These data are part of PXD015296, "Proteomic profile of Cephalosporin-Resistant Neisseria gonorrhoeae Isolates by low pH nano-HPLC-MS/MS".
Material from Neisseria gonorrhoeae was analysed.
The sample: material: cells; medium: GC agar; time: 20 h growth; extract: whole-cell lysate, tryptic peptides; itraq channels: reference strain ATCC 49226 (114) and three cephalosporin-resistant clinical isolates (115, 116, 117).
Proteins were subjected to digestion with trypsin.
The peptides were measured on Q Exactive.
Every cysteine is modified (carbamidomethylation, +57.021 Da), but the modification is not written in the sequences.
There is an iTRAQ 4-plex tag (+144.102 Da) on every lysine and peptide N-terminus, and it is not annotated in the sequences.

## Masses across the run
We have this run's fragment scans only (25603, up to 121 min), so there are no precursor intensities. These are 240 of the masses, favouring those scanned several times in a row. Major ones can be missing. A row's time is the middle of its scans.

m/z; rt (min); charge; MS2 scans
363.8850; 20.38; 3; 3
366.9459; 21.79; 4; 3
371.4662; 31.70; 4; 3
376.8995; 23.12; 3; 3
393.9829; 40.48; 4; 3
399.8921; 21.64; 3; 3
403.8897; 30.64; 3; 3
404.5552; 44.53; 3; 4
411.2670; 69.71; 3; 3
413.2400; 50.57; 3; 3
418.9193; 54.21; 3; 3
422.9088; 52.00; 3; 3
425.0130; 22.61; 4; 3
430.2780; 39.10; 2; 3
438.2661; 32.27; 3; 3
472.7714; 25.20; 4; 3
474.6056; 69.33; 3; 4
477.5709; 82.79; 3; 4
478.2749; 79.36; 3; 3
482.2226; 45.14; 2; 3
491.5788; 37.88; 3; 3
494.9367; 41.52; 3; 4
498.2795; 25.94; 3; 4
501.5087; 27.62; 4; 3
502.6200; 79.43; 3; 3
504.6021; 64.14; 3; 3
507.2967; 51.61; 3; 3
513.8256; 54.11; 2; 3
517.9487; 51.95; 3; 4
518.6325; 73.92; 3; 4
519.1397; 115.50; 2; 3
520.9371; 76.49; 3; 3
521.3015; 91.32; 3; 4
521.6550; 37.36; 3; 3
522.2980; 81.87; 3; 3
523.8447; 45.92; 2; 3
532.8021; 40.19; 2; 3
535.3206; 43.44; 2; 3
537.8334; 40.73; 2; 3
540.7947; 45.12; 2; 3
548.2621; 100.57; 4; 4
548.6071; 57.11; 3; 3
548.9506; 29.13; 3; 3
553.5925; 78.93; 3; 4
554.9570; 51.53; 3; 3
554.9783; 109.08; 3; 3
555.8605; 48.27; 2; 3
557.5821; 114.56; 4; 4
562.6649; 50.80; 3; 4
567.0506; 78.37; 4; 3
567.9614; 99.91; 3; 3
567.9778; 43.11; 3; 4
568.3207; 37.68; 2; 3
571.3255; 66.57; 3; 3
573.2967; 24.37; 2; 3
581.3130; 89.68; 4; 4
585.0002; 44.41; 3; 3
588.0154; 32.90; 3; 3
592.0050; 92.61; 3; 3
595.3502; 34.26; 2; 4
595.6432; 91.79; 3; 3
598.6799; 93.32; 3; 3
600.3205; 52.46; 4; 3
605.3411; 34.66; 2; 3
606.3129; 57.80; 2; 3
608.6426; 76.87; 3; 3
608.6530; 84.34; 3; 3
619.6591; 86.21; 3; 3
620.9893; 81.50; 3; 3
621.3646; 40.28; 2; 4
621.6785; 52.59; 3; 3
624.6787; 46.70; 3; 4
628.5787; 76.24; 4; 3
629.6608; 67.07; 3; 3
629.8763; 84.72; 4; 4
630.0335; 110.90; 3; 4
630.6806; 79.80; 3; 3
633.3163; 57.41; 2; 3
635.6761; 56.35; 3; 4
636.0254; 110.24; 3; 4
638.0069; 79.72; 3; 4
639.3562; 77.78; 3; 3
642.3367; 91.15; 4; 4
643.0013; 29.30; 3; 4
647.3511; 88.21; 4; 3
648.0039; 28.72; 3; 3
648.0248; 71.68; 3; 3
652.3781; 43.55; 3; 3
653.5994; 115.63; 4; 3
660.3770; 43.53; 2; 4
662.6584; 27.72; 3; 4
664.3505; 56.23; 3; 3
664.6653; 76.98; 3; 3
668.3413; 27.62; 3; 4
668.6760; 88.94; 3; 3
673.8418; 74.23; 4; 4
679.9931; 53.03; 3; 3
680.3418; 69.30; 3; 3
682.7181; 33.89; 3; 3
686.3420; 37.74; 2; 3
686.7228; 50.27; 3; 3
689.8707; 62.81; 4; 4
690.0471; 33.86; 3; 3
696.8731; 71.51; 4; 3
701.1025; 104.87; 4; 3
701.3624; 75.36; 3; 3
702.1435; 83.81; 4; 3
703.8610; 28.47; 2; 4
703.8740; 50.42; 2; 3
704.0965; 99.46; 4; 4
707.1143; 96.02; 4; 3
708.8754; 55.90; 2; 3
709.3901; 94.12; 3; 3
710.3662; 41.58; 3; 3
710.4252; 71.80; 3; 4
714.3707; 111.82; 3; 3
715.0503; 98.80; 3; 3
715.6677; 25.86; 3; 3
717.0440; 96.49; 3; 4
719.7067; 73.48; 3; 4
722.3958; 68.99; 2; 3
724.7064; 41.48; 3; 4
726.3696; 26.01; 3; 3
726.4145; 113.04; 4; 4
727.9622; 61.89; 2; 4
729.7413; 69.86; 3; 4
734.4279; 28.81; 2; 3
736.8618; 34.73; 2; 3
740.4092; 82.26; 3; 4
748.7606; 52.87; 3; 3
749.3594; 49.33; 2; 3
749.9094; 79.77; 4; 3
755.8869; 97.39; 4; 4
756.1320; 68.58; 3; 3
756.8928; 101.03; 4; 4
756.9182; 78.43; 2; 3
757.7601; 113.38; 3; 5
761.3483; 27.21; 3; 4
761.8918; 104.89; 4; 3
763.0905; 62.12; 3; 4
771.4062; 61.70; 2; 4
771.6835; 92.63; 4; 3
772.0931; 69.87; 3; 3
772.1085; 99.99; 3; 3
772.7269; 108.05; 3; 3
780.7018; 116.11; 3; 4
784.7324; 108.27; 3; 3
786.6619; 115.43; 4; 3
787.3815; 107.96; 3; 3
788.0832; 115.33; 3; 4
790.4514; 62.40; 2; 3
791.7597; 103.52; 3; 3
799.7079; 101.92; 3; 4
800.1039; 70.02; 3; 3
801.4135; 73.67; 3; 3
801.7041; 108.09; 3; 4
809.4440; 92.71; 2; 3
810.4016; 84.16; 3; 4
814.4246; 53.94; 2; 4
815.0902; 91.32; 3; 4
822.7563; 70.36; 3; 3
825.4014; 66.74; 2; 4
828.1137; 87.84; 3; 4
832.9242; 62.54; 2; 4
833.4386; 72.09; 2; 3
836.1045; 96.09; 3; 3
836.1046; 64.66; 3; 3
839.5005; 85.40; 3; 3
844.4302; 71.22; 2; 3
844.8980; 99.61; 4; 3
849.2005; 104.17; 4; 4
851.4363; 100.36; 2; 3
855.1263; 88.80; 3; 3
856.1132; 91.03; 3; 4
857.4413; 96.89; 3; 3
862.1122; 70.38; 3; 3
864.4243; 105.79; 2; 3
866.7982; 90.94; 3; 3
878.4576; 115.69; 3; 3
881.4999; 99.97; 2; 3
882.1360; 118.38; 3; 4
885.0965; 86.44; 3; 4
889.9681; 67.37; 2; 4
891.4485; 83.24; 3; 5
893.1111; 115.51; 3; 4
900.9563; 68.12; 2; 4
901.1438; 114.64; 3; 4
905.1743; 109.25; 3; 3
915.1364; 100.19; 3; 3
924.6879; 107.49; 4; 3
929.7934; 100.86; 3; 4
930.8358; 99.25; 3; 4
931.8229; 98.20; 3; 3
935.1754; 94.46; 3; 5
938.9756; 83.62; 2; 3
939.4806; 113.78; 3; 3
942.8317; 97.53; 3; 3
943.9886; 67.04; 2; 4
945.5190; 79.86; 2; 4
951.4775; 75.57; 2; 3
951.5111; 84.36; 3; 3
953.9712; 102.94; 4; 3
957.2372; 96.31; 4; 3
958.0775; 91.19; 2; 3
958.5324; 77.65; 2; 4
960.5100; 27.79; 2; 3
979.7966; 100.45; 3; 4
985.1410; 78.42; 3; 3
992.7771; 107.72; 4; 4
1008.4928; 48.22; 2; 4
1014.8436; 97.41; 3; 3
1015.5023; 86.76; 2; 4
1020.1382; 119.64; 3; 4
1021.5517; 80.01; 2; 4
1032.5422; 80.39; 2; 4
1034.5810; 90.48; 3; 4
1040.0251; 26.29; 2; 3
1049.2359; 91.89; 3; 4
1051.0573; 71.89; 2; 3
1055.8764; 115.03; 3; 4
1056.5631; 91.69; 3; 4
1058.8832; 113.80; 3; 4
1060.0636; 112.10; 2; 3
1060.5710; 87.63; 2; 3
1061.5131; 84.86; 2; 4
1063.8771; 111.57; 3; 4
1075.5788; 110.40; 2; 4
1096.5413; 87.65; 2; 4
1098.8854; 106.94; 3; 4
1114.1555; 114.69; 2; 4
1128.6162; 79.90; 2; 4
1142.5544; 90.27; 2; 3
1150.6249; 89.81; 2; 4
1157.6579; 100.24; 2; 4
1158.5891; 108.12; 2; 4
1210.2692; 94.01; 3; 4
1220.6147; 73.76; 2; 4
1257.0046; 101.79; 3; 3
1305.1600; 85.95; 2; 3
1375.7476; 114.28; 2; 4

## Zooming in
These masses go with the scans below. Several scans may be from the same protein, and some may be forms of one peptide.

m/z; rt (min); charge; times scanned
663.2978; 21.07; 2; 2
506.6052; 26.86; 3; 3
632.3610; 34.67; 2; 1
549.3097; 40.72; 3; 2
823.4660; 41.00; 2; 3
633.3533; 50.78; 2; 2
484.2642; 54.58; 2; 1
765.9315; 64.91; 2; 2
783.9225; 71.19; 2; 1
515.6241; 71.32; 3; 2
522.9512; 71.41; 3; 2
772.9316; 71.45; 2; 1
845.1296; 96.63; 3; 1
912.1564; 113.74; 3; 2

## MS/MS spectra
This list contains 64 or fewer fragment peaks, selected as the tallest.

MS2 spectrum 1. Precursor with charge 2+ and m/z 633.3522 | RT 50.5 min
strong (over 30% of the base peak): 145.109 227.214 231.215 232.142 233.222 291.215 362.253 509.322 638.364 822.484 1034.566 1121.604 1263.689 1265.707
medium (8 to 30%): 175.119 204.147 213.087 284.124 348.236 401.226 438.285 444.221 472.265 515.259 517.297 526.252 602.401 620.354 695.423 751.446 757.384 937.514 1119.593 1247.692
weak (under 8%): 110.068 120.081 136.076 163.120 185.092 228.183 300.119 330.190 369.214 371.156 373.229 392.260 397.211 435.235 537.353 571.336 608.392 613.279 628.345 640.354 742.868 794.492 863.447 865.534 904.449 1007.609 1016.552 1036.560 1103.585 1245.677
Peaks accounted for: 120.081 = Imm-F | 145.109 = whole tag | 204.147 = a1 | 232.142 = b1 | 284.124 = PDA internal | 291.215 = y1 | 362.253 = y2 | 397.211 = PDAL internal | 444.221 = b3 | 509.322 = y3 | 515.259 = b4 | 526.252 = PDALE internal | 620.354 = y4-H2O | 628.345 = b5 | 638.364 = y4 | 751.446 = y5 | 757.384 = b6 | 822.484 = y6 | 904.449 = b7 | 937.514 = y7 | 1016.552 = y8-H2O | 1034.566 = y8 | 1265.707 = prec
Peptide: SPDALEFAK [confident]
Another precursor seems to contribute: NAAAVSAVFK, charge 2, m/z 633.38; its peaks: 330.190 = b2 | 401.226 = b3 | 438.285 = y2 | 472.265 = b4 | 537.353 = y3 | 571.336 = b5 | 608.392 = y4 | 695.423 = y5 | 794.492 = y6 | 865.534 = y7 | 1007.609 = y9

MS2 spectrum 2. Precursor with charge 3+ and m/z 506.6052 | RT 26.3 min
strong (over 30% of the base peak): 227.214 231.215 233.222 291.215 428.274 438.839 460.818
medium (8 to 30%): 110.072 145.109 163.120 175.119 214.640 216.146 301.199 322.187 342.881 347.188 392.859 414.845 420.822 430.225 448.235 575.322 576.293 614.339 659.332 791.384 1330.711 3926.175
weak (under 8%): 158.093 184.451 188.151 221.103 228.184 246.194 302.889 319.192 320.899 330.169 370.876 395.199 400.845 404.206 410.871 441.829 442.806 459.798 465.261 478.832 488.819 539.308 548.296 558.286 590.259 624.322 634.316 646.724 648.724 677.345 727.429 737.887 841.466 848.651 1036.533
Peaks accounted for: 110.072 = Imm-H | 145.109 = whole tag | 188.151 = a1 | 214.640 = y2 2+ | 216.146 = b1 | 291.215 = y1 | 319.192 = a2 | 347.188 = b2 | 428.274 = y2 | 430.225 = b3-H2O | 448.235 = b3 | 539.308 = y3-H2O | 548.296 = a4 | 558.286 = b4-H2O | 576.293 = b4 | 614.339 = y4 | 659.332 = b5-H2O | 677.345 = b5 | 727.429 = y5 | 791.384 = b6 | 841.466 = y6
Peptide: AMTQTNLGEHK [confident]

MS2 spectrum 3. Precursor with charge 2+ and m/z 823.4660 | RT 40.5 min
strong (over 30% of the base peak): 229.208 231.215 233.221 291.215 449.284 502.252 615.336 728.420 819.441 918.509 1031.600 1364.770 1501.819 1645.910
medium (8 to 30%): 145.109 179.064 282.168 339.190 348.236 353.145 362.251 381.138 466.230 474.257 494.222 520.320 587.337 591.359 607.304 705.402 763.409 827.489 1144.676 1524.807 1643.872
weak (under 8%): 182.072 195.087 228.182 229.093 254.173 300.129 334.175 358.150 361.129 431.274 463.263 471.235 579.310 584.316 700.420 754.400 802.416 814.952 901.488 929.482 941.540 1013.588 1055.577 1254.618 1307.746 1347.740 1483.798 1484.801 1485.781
Peaks accounted for: 145.109 = whole tag | 229.093 = NN internal | 254.173 = a1 | 282.168 = b1 | 291.215 = y1 | 300.129 = NNA internal | 334.175 = GYL internal | 339.190 = b2 | 362.251 = y2 | 431.274 = y3-H2O | 449.284 = y3 | 474.257 = a3 | 502.252 = b3 | 520.320 = y4 | 587.337 = a4 | 591.359 = y5 | 615.336 = b4 | 705.402 = y6 | 728.420 = b5 | 802.416 = y7-NH3 | 814.952 = prec-NH3 2+ | 819.441 = y7 | 827.489 = b6 | 901.488 = y8-NH3 | 918.509 = y8 | 941.540 = b7 | 1013.588 = y9-H2O | 1031.600 = y9 | 1055.577 = b8 | 1144.676 = y10 | 1307.746 = y11 | 1347.740 = y12-NH3 | 1364.770 = y12
Peptide: HGYLLVNNAASAK [confident]

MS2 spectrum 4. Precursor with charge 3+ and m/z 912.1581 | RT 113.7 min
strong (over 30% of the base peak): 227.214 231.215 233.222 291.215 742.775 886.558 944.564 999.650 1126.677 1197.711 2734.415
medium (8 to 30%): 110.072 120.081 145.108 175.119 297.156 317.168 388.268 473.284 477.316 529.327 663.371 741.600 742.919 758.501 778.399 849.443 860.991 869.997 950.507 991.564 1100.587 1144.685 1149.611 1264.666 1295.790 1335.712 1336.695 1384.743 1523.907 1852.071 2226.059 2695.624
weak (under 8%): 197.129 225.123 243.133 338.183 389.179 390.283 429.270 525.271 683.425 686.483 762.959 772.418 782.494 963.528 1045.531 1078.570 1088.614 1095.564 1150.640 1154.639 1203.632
Peaks accounted for: none made
Peptide: unassigned

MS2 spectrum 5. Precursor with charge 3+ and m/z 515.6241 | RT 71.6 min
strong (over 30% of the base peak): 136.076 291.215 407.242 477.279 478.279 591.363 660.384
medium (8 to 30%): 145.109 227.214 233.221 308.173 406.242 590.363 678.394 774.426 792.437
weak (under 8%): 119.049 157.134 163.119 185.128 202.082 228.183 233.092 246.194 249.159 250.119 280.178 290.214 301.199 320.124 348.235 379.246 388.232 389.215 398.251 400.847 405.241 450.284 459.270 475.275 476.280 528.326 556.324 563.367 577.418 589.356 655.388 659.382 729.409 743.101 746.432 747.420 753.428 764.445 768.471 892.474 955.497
Peaks accounted for: 136.076 = Imm-Y | 145.109 = whole tag | 157.134 = AL-CO internal | 185.128 = AL internal | 202.082 = SN internal | 280.178 = a1 | 291.215 = y1 | 308.173 = b1 | 379.246 = a2 | 388.232 = y2-H2O | 389.215 = y2-NH3 | 406.242 = y2 | 407.242 = b2 | 450.284 = a3 | 459.270 = y3-H2O | 477.279 = y3 | 478.279 = b3 | 563.367 = a4 | 590.363 = y4 | 591.363 = b4 | 660.384 = b5-H2O | 678.394 = b5 | 753.428 = y5 | 764.445 = a6 | 774.426 = b6-H2O | 792.437 = b6 | 955.497 = b7
Peptide: YVALSNYLADK [confident]

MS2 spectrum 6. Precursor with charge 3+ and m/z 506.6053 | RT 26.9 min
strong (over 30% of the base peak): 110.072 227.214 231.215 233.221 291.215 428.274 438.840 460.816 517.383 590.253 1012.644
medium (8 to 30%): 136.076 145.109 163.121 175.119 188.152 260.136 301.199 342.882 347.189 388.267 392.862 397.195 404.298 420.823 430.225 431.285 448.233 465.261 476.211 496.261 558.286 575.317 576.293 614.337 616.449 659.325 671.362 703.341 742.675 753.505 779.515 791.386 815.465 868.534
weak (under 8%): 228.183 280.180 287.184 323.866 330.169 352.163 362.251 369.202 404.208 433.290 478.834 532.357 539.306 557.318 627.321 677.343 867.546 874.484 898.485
Same precursor as scan 2. The peaks in common include scan 2's b2, b3, b4, b5, b6, y1, y2 and y4.
Peaks accounted for: 110.072 = Imm-H | 145.109 = whole tag | 188.152 = a1 | 291.215 = y1 | 347.189 = b2 | 428.274 = y2 | 430.225 = b3-H2O | 448.233 = b3 | 539.306 = y3-H2O | 557.318 = y3 | 558.286 = b4-H2O | 576.293 = b4 | 614.337 = y4 | 659.325 = b5-H2O | 677.343 = b5 | 791.386 = b6
Peptide: AMTQTNLGEHK [confident]

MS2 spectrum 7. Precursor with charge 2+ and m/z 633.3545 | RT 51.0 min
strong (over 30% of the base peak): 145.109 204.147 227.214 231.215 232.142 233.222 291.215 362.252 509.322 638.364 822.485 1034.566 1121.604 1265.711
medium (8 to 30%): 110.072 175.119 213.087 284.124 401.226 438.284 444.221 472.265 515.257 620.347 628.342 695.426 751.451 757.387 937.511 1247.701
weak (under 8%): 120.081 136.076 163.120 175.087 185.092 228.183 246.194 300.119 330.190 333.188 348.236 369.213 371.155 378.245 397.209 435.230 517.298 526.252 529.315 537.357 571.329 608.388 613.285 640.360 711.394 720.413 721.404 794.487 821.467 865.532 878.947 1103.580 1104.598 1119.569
The same precursor as scan 1. The peaks in common include scan 1's y1, y2, y3, y4, y5, y6, y7 and y8.
Peaks accounted for: 120.081 = Imm-F | 145.109 = whole tag | 185.092 = PD-CO internal | 204.147 = a1 | 213.087 = PD internal | 232.142 = b1 | 284.124 = PDA internal | 291.215 = y1 | 362.252 = y2 | 397.209 = PDAL internal | 444.221 = b3 | 509.322 = y3 | 515.257 = b4 | 526.252 = PDALE internal | 620.347 = y4-H2O | 628.342 = b5 | 638.364 = y4 | 751.451 = y5 | 757.387 = b6 | 822.485 = y6 | 937.511 = y7 | 1034.566 = y8
Peptide: SPDALEFAK [confident]

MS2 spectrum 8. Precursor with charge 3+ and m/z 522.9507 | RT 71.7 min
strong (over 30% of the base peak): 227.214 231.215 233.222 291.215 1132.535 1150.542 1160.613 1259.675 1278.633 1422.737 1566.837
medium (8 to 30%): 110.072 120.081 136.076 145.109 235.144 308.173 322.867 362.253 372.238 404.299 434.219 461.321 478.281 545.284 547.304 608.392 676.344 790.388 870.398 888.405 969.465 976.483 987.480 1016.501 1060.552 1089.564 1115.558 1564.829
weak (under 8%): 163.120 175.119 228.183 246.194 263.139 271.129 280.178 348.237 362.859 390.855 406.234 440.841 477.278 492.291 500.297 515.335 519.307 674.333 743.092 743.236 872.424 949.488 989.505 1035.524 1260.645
Peaks accounted for: none made
Peptide: unidentified

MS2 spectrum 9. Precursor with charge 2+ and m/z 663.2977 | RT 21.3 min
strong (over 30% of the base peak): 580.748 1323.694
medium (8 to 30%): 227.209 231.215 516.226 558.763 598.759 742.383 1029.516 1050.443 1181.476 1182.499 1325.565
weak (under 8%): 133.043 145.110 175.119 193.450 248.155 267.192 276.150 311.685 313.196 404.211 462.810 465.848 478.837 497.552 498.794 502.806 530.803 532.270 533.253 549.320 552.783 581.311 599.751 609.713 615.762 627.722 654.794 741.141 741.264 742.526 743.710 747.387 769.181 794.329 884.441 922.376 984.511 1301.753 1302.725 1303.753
Peaks accounted for: 133.043 = Imm-C(cam) | 145.110 = whole tag | 175.119 = y1 | 248.155 = a1 | 276.150 = b1 | 404.211 = b2 | 516.226 = y4-NH3 | 532.270 = b3 | 533.253 = y4 | 654.794 = prec-NH3 2+ | 794.329 = y6 | 922.376 = y7 | 1050.443 = y8
Peptide: MQQTCPTCR [probable]

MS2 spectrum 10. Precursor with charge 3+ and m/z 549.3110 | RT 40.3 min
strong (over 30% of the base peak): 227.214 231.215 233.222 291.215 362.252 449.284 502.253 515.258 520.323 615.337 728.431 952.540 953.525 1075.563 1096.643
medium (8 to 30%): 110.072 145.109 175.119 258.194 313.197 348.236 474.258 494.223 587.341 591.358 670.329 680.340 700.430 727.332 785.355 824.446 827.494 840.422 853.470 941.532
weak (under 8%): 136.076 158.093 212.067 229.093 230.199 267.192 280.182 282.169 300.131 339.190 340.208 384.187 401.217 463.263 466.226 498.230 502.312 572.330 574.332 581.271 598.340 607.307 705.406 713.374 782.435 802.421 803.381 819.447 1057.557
The same neutral mass as scan 3, in a different charge state and at about the same time. Shared peaks include that scan's b7, y1, y2, y3, y4, y5, y6 and y7.
Peaks accounted for: 110.072 = Imm-H | 136.076 = Imm-Y | 145.109 = whole tag | 282.169 = b1 | 291.215 = y1 | 300.131 = NNA internal | 339.190 = b2 | 362.252 = y2 | 401.217 = y7-H2O 2+ | 449.284 = y3 | 474.258 = a3 | 502.253 = b3 | 502.312 = y4-H2O | 520.323 = y4 | 574.332 = y5-NH3 | 587.341 = a4 | 591.358 = y5 | 615.337 = b4 | 705.406 = y6 | 802.421 = y7-NH3 | 819.447 = y7 | 827.494 = b6 | 941.532 = b7
Peptide: HGYLLVNNAASAK [confident]

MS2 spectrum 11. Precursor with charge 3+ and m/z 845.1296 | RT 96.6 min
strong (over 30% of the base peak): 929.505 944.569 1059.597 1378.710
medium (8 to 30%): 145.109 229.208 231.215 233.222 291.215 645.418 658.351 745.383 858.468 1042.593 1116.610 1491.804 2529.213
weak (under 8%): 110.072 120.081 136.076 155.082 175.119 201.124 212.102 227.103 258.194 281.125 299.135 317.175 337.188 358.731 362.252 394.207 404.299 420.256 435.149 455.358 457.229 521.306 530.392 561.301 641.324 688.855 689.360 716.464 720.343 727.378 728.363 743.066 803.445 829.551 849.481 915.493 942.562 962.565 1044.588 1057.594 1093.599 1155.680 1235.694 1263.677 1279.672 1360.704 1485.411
Peaks accounted for: none made
Peptide: not identified
Seems to contain ions of: LKDALDNGFDILALSPGISER, charge 3, m/z 844.80; its peaks: 175.119 = y1 | 530.392 = b2 | 561.301 = y5 | 645.418 = b3 | 658.351 = y6 | 745.383 = y7 | 858.468 = y8 | 929.505 = y9 | 944.569 = b6 | 1042.593 = y10 | 1155.680 = y11

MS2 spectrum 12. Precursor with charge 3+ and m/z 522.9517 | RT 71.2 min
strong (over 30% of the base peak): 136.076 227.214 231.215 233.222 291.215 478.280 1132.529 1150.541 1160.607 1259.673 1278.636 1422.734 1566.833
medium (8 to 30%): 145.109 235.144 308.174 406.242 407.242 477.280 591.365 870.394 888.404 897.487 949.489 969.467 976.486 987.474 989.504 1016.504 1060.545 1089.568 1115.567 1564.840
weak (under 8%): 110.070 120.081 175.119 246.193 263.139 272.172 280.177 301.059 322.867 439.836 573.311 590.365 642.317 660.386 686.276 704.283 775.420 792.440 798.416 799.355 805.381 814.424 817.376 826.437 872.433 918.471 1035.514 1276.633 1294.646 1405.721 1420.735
Peaks accounted for: none made
Peptide: unassigned

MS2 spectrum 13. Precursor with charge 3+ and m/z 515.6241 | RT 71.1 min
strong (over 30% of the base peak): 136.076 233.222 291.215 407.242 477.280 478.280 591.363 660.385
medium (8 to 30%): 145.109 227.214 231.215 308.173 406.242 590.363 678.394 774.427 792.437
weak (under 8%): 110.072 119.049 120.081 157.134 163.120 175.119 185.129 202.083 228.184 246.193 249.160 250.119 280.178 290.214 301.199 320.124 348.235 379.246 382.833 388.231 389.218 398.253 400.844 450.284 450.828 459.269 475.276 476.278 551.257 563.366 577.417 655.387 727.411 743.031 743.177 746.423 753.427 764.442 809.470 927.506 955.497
Same precursor as scan 5. Shared peaks include scan 5's b5, b6, b7, y1, y2, y3, y4 and y5.
Peaks accounted for: 136.076 = Imm-Y | 145.109 = whole tag | 157.134 = AL-CO internal | 185.129 = AL internal | 202.083 = SN internal | 280.178 = a1 | 291.215 = y1 | 308.173 = b1 | 379.246 = a2 | 388.231 = y2-H2O | 389.218 = y2-NH3 | 406.242 = y2 | 407.242 = b2 | 450.284 = a3 | 459.269 = y3-H2O | 477.280 = y3 | 478.280 = b3 | 563.366 = a4 | 590.363 = y4 | 591.363 = b4 | 660.385 = b5-H2O | 678.394 = b5 | 753.427 = y5 | 764.442 = a6 | 774.427 = b6-H2O | 792.437 = b6 | 927.506 = a7 | 955.497 = b7
Peptide: YVALSNYLADK [confident]

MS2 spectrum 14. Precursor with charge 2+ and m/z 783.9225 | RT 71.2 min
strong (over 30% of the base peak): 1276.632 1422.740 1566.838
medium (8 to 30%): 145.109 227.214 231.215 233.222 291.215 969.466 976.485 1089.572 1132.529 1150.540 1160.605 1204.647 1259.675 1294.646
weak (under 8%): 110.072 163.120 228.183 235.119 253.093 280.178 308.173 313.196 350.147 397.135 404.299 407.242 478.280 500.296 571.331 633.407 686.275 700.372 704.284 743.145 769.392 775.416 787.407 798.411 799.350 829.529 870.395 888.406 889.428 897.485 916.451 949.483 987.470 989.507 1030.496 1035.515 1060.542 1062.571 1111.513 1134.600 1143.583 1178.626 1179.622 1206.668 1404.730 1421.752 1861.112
Compared with scan 5, the neutral mass is about 21.98 Da heavier. Recurring here: that scan's b1, b2, b3 and y1. Moved by the same mass: that scan's y5 to 775.416.
Peaks accounted for: 145.109 = whole tag | 280.178 = a1 | 291.215 = y1 | 308.173 = b1 | 407.242 = b2 | 478.280 = b3 | 775.416 = y5 | 976.485 = y7 | 1089.572 = y8 | 1143.583 = y9-NH3 | 1160.605 = y9 | 1259.675 = y10 | 1276.632 = b10 | 1566.838 = prec
Peptide: YVALSNYLADK and a sodium ion in place of a proton (+21.982 Da), position not fixed by the fragments [probable]

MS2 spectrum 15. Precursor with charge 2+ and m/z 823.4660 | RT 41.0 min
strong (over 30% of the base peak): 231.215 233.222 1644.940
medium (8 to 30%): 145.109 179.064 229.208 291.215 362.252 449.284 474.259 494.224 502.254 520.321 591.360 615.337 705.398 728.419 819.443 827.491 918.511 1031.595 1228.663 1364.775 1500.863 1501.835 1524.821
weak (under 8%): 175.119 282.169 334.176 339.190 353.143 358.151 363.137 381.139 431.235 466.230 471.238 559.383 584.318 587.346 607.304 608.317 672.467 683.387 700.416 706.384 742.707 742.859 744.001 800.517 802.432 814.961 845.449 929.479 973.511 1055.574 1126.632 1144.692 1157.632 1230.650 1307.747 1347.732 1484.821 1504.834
The same precursor as scan 3. Recurring here: scan 3's y5, y6, y7, y8, y9, y10, y11 and y12.
Peaks accounted for: 145.109 = whole tag | 282.169 = b1 | 291.215 = y1 | 334.176 = GYL internal | 339.190 = b2 | 362.252 = y2 | 449.284 = y3 | 474.259 = a3 | 502.254 = b3 | 520.321 = y4 | 587.346 = a4 | 591.360 = y5 | 615.337 = b4 | 705.398 = y6 | 728.419 = b5 | 814.961 = prec-NH3 2+ | 819.443 = y7 | 827.491 = b6 | 918.511 = y8 | 1031.595 = y9 | 1055.574 = b8 | 1144.692 = y10 | 1307.747 = y11 | 1347.732 = y12-NH3 | 1364.775 = y12
Peptide: HGYLLVNNAASAK [confident]
Another precursor seems to contribute: KAAIQTALEGQAR, charge 2, m/z 822.99; its peaks: 175.119 = y1 | 431.235 = y4 | 559.383 = b3 | 672.467 = b4 | 845.449 = y8 | 973.511 = y9 | 1157.632 = y11 | 1228.663 = y12

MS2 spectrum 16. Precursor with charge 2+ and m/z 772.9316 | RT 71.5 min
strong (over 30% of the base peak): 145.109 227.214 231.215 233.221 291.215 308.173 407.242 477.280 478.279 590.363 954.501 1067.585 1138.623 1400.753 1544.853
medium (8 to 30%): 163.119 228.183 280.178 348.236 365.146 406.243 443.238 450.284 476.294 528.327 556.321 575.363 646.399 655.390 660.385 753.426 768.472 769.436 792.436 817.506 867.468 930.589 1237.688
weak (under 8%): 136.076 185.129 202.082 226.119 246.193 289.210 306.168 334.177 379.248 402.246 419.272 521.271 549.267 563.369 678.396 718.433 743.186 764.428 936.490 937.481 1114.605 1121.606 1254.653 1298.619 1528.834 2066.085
The same neutral mass as scan 5, at another charge and at about the same time. Shared peaks include scan 5's b3, b5, b6, y1, y2, y3, y4 and y5.
Peaks accounted for: 136.076 = Imm-Y | 145.109 = whole tag | 185.129 = AL internal | 202.082 = SN internal | 280.178 = a1 | 291.215 = y1 | 308.173 = b1 | 365.146 = SNY internal | 379.248 = a2 | 406.243 = y2 | 407.242 = b2 | 450.284 = a3 | 477.280 = y3 | 478.279 = b3 | 590.363 = y4 | 660.385 = b5-H2O | 678.396 = b5 | 753.426 = y5 | 792.436 = b6 | 867.468 = y6 | 936.490 = y7-H2O | 954.501 = y7 | 1067.585 = y8 | 1121.606 = b9-H2O | 1138.623 = y9 | 1237.688 = y10 | 1254.653 = b10 | 1544.853 = prec
Peptide: YVALSNYLADK [confident]

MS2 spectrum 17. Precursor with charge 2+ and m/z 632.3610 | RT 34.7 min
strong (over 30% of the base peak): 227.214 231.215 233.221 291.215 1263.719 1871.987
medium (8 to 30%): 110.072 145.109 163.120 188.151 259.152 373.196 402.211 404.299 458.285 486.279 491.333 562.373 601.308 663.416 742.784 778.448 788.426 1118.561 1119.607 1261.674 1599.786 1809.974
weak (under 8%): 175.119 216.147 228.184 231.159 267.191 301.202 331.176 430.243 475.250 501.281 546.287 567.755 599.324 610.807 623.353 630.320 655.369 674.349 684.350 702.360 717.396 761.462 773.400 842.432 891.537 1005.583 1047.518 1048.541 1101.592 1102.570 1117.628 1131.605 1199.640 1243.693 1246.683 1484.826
Peaks accounted for: 145.109 = whole tag | 231.159 = a1 | 259.152 = b1 | 291.215 = y1 | 373.196 = b2 | 404.299 = y2 | 458.285 = a3 | 486.279 = b3 | 491.333 = y3 | 562.373 = y4 | 601.308 = b4 | 623.353 = prec-H2O 2+ | 663.416 = y5 | 684.350 = b5-H2O | 702.360 = b5 | 773.400 = b6 | 778.448 = y6 | 891.537 = y7 | 1005.583 = y8 | 1263.719 = prec
Peptide: NNLDTASLK [confident]
Another precursor seems to contribute: AMQAQITAER, charge 2, m/z 631.83; its peaks: 175.119 = y1 | 475.250 = b3 | 546.287 = b4 | 674.349 = b5 | 717.396 = y6 | 788.426 = y7

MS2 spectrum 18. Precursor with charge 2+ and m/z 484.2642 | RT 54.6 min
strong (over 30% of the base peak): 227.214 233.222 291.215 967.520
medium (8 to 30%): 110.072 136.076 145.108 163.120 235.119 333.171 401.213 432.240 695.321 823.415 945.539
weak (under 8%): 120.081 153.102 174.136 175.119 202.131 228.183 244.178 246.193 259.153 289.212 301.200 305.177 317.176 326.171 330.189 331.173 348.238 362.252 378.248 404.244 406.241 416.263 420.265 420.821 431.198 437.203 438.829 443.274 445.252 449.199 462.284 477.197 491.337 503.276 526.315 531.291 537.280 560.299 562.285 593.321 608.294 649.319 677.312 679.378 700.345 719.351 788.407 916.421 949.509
Peaks accounted for: none made
Peptide: unassigned
Seems to contain ions of: GMVAGLDPHSEYMDK, charge 4, m/z 485.24; its peaks: 291.215 = y1 | 333.171 = b2 | 406.241 = y2 | 432.240 = b3 | 503.276 = b4 | 537.280 = y3 | 560.299 = b5 | 700.345 = y4 | 788.407 = b7 | 916.421 = y6

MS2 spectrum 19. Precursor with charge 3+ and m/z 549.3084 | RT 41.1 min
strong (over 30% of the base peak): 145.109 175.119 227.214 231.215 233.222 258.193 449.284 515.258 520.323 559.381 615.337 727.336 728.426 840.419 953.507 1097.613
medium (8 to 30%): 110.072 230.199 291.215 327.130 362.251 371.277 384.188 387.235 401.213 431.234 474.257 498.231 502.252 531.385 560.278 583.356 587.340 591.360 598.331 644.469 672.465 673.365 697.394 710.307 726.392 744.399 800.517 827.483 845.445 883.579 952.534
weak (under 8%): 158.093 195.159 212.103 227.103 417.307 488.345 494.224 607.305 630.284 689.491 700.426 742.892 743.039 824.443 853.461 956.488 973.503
Same precursor as scan 10. Shared peaks include that scan's b3, b4, b6, y1, y2, y3, y4 and y5.
Peaks accounted for: 110.072 = Imm-H | 145.109 = whole tag | 291.215 = y1 | 362.251 = y2 | 449.284 = y3 | 474.257 = a3 | 502.252 = b3 | 520.323 = y4 | 587.340 = a4 | 591.360 = y5 | 615.337 = b4 | 700.426 = a5 | 728.426 = b5 | 827.483 = b6
Peptide: HGYLLVNNAASAK [probable]
Another precursor seems to contribute: KAAIQTALEGQAR, charge 3, m/z 548.99; its peaks: 175.119 = y1 | 431.234 = y4 | 488.345 = b2 | 559.381 = b3 | 560.278 = y5 | 672.465 = b4 | 673.365 = y6 | 744.399 = y7 | 845.445 = y8 | 973.503 = y9

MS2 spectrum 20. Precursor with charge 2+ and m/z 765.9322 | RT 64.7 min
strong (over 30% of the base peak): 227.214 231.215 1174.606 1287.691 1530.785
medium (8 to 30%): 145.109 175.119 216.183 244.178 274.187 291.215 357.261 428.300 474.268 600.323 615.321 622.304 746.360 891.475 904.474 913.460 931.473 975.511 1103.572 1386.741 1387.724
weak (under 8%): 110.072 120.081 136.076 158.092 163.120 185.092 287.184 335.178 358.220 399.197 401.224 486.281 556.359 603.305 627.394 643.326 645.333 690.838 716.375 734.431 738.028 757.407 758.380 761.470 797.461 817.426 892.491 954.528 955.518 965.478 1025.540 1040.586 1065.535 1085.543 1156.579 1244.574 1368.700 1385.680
Peaks accounted for: 145.109 = whole tag | 158.092 = y1-NH3 | 175.119 = y1 | 216.183 = a1 | 244.178 = b1 | 274.187 = y2 | 357.261 = b2 | 428.300 = b3 | 474.268 = y4 | 556.359 = b4 | 603.305 = y5 | 627.394 = b5 | 797.461 = b7-H2O | 904.474 = y8 | 975.511 = y9 | 1103.572 = y10 | 1174.606 = y11 | 1287.691 = y12
Peptide: VLAQASTLEAEVR [confident]

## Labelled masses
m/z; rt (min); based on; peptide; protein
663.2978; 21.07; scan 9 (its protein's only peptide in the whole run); MQQTCPTCR; dnaJ (rests on one peptide)
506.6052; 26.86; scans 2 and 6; AMTQTNLGEHK; L,D-transpeptidase (A0AAX2TNP2)
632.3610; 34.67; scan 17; NNLDTASLK; L,D-transpeptidase (A0AAX2TNP2)
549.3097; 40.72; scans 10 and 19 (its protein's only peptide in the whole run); HGYLLVNNAASAK; rdgC (rests on one peptide)
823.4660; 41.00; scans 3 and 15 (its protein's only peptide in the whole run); HGYLLVNNAASAK; rdgC (rests on one peptide)
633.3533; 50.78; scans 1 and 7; SPDALEFAK; L,D-transpeptidase (A0AAX2TNP2)
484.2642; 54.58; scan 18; unassigned; -
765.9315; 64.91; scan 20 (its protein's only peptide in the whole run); VLAQASTLEAEVR; rplR (rests on one peptide)
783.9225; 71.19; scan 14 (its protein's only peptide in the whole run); YVALSNYLADK and a sodium ion in place of a proton (+21.982 Da), position not fixed by the fragments; rsmA (rests on one peptide)
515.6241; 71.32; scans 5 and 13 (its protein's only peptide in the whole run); YVALSNYLADK; rsmA (rests on one peptide)
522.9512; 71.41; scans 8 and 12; unassigned; -
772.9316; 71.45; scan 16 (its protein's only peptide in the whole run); YVALSNYLADK; rsmA (rests on one peptide)
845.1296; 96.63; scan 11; unassigned; -
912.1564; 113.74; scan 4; unassigned; -

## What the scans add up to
- Scans 1, 2, 6, 7 and 17: 3 peptides of L,D-transpeptidase (E8M63_09615, A0AAX2TNP2). These scans cover residues 77-87, 160-168 and 205-213 of its 358 residues.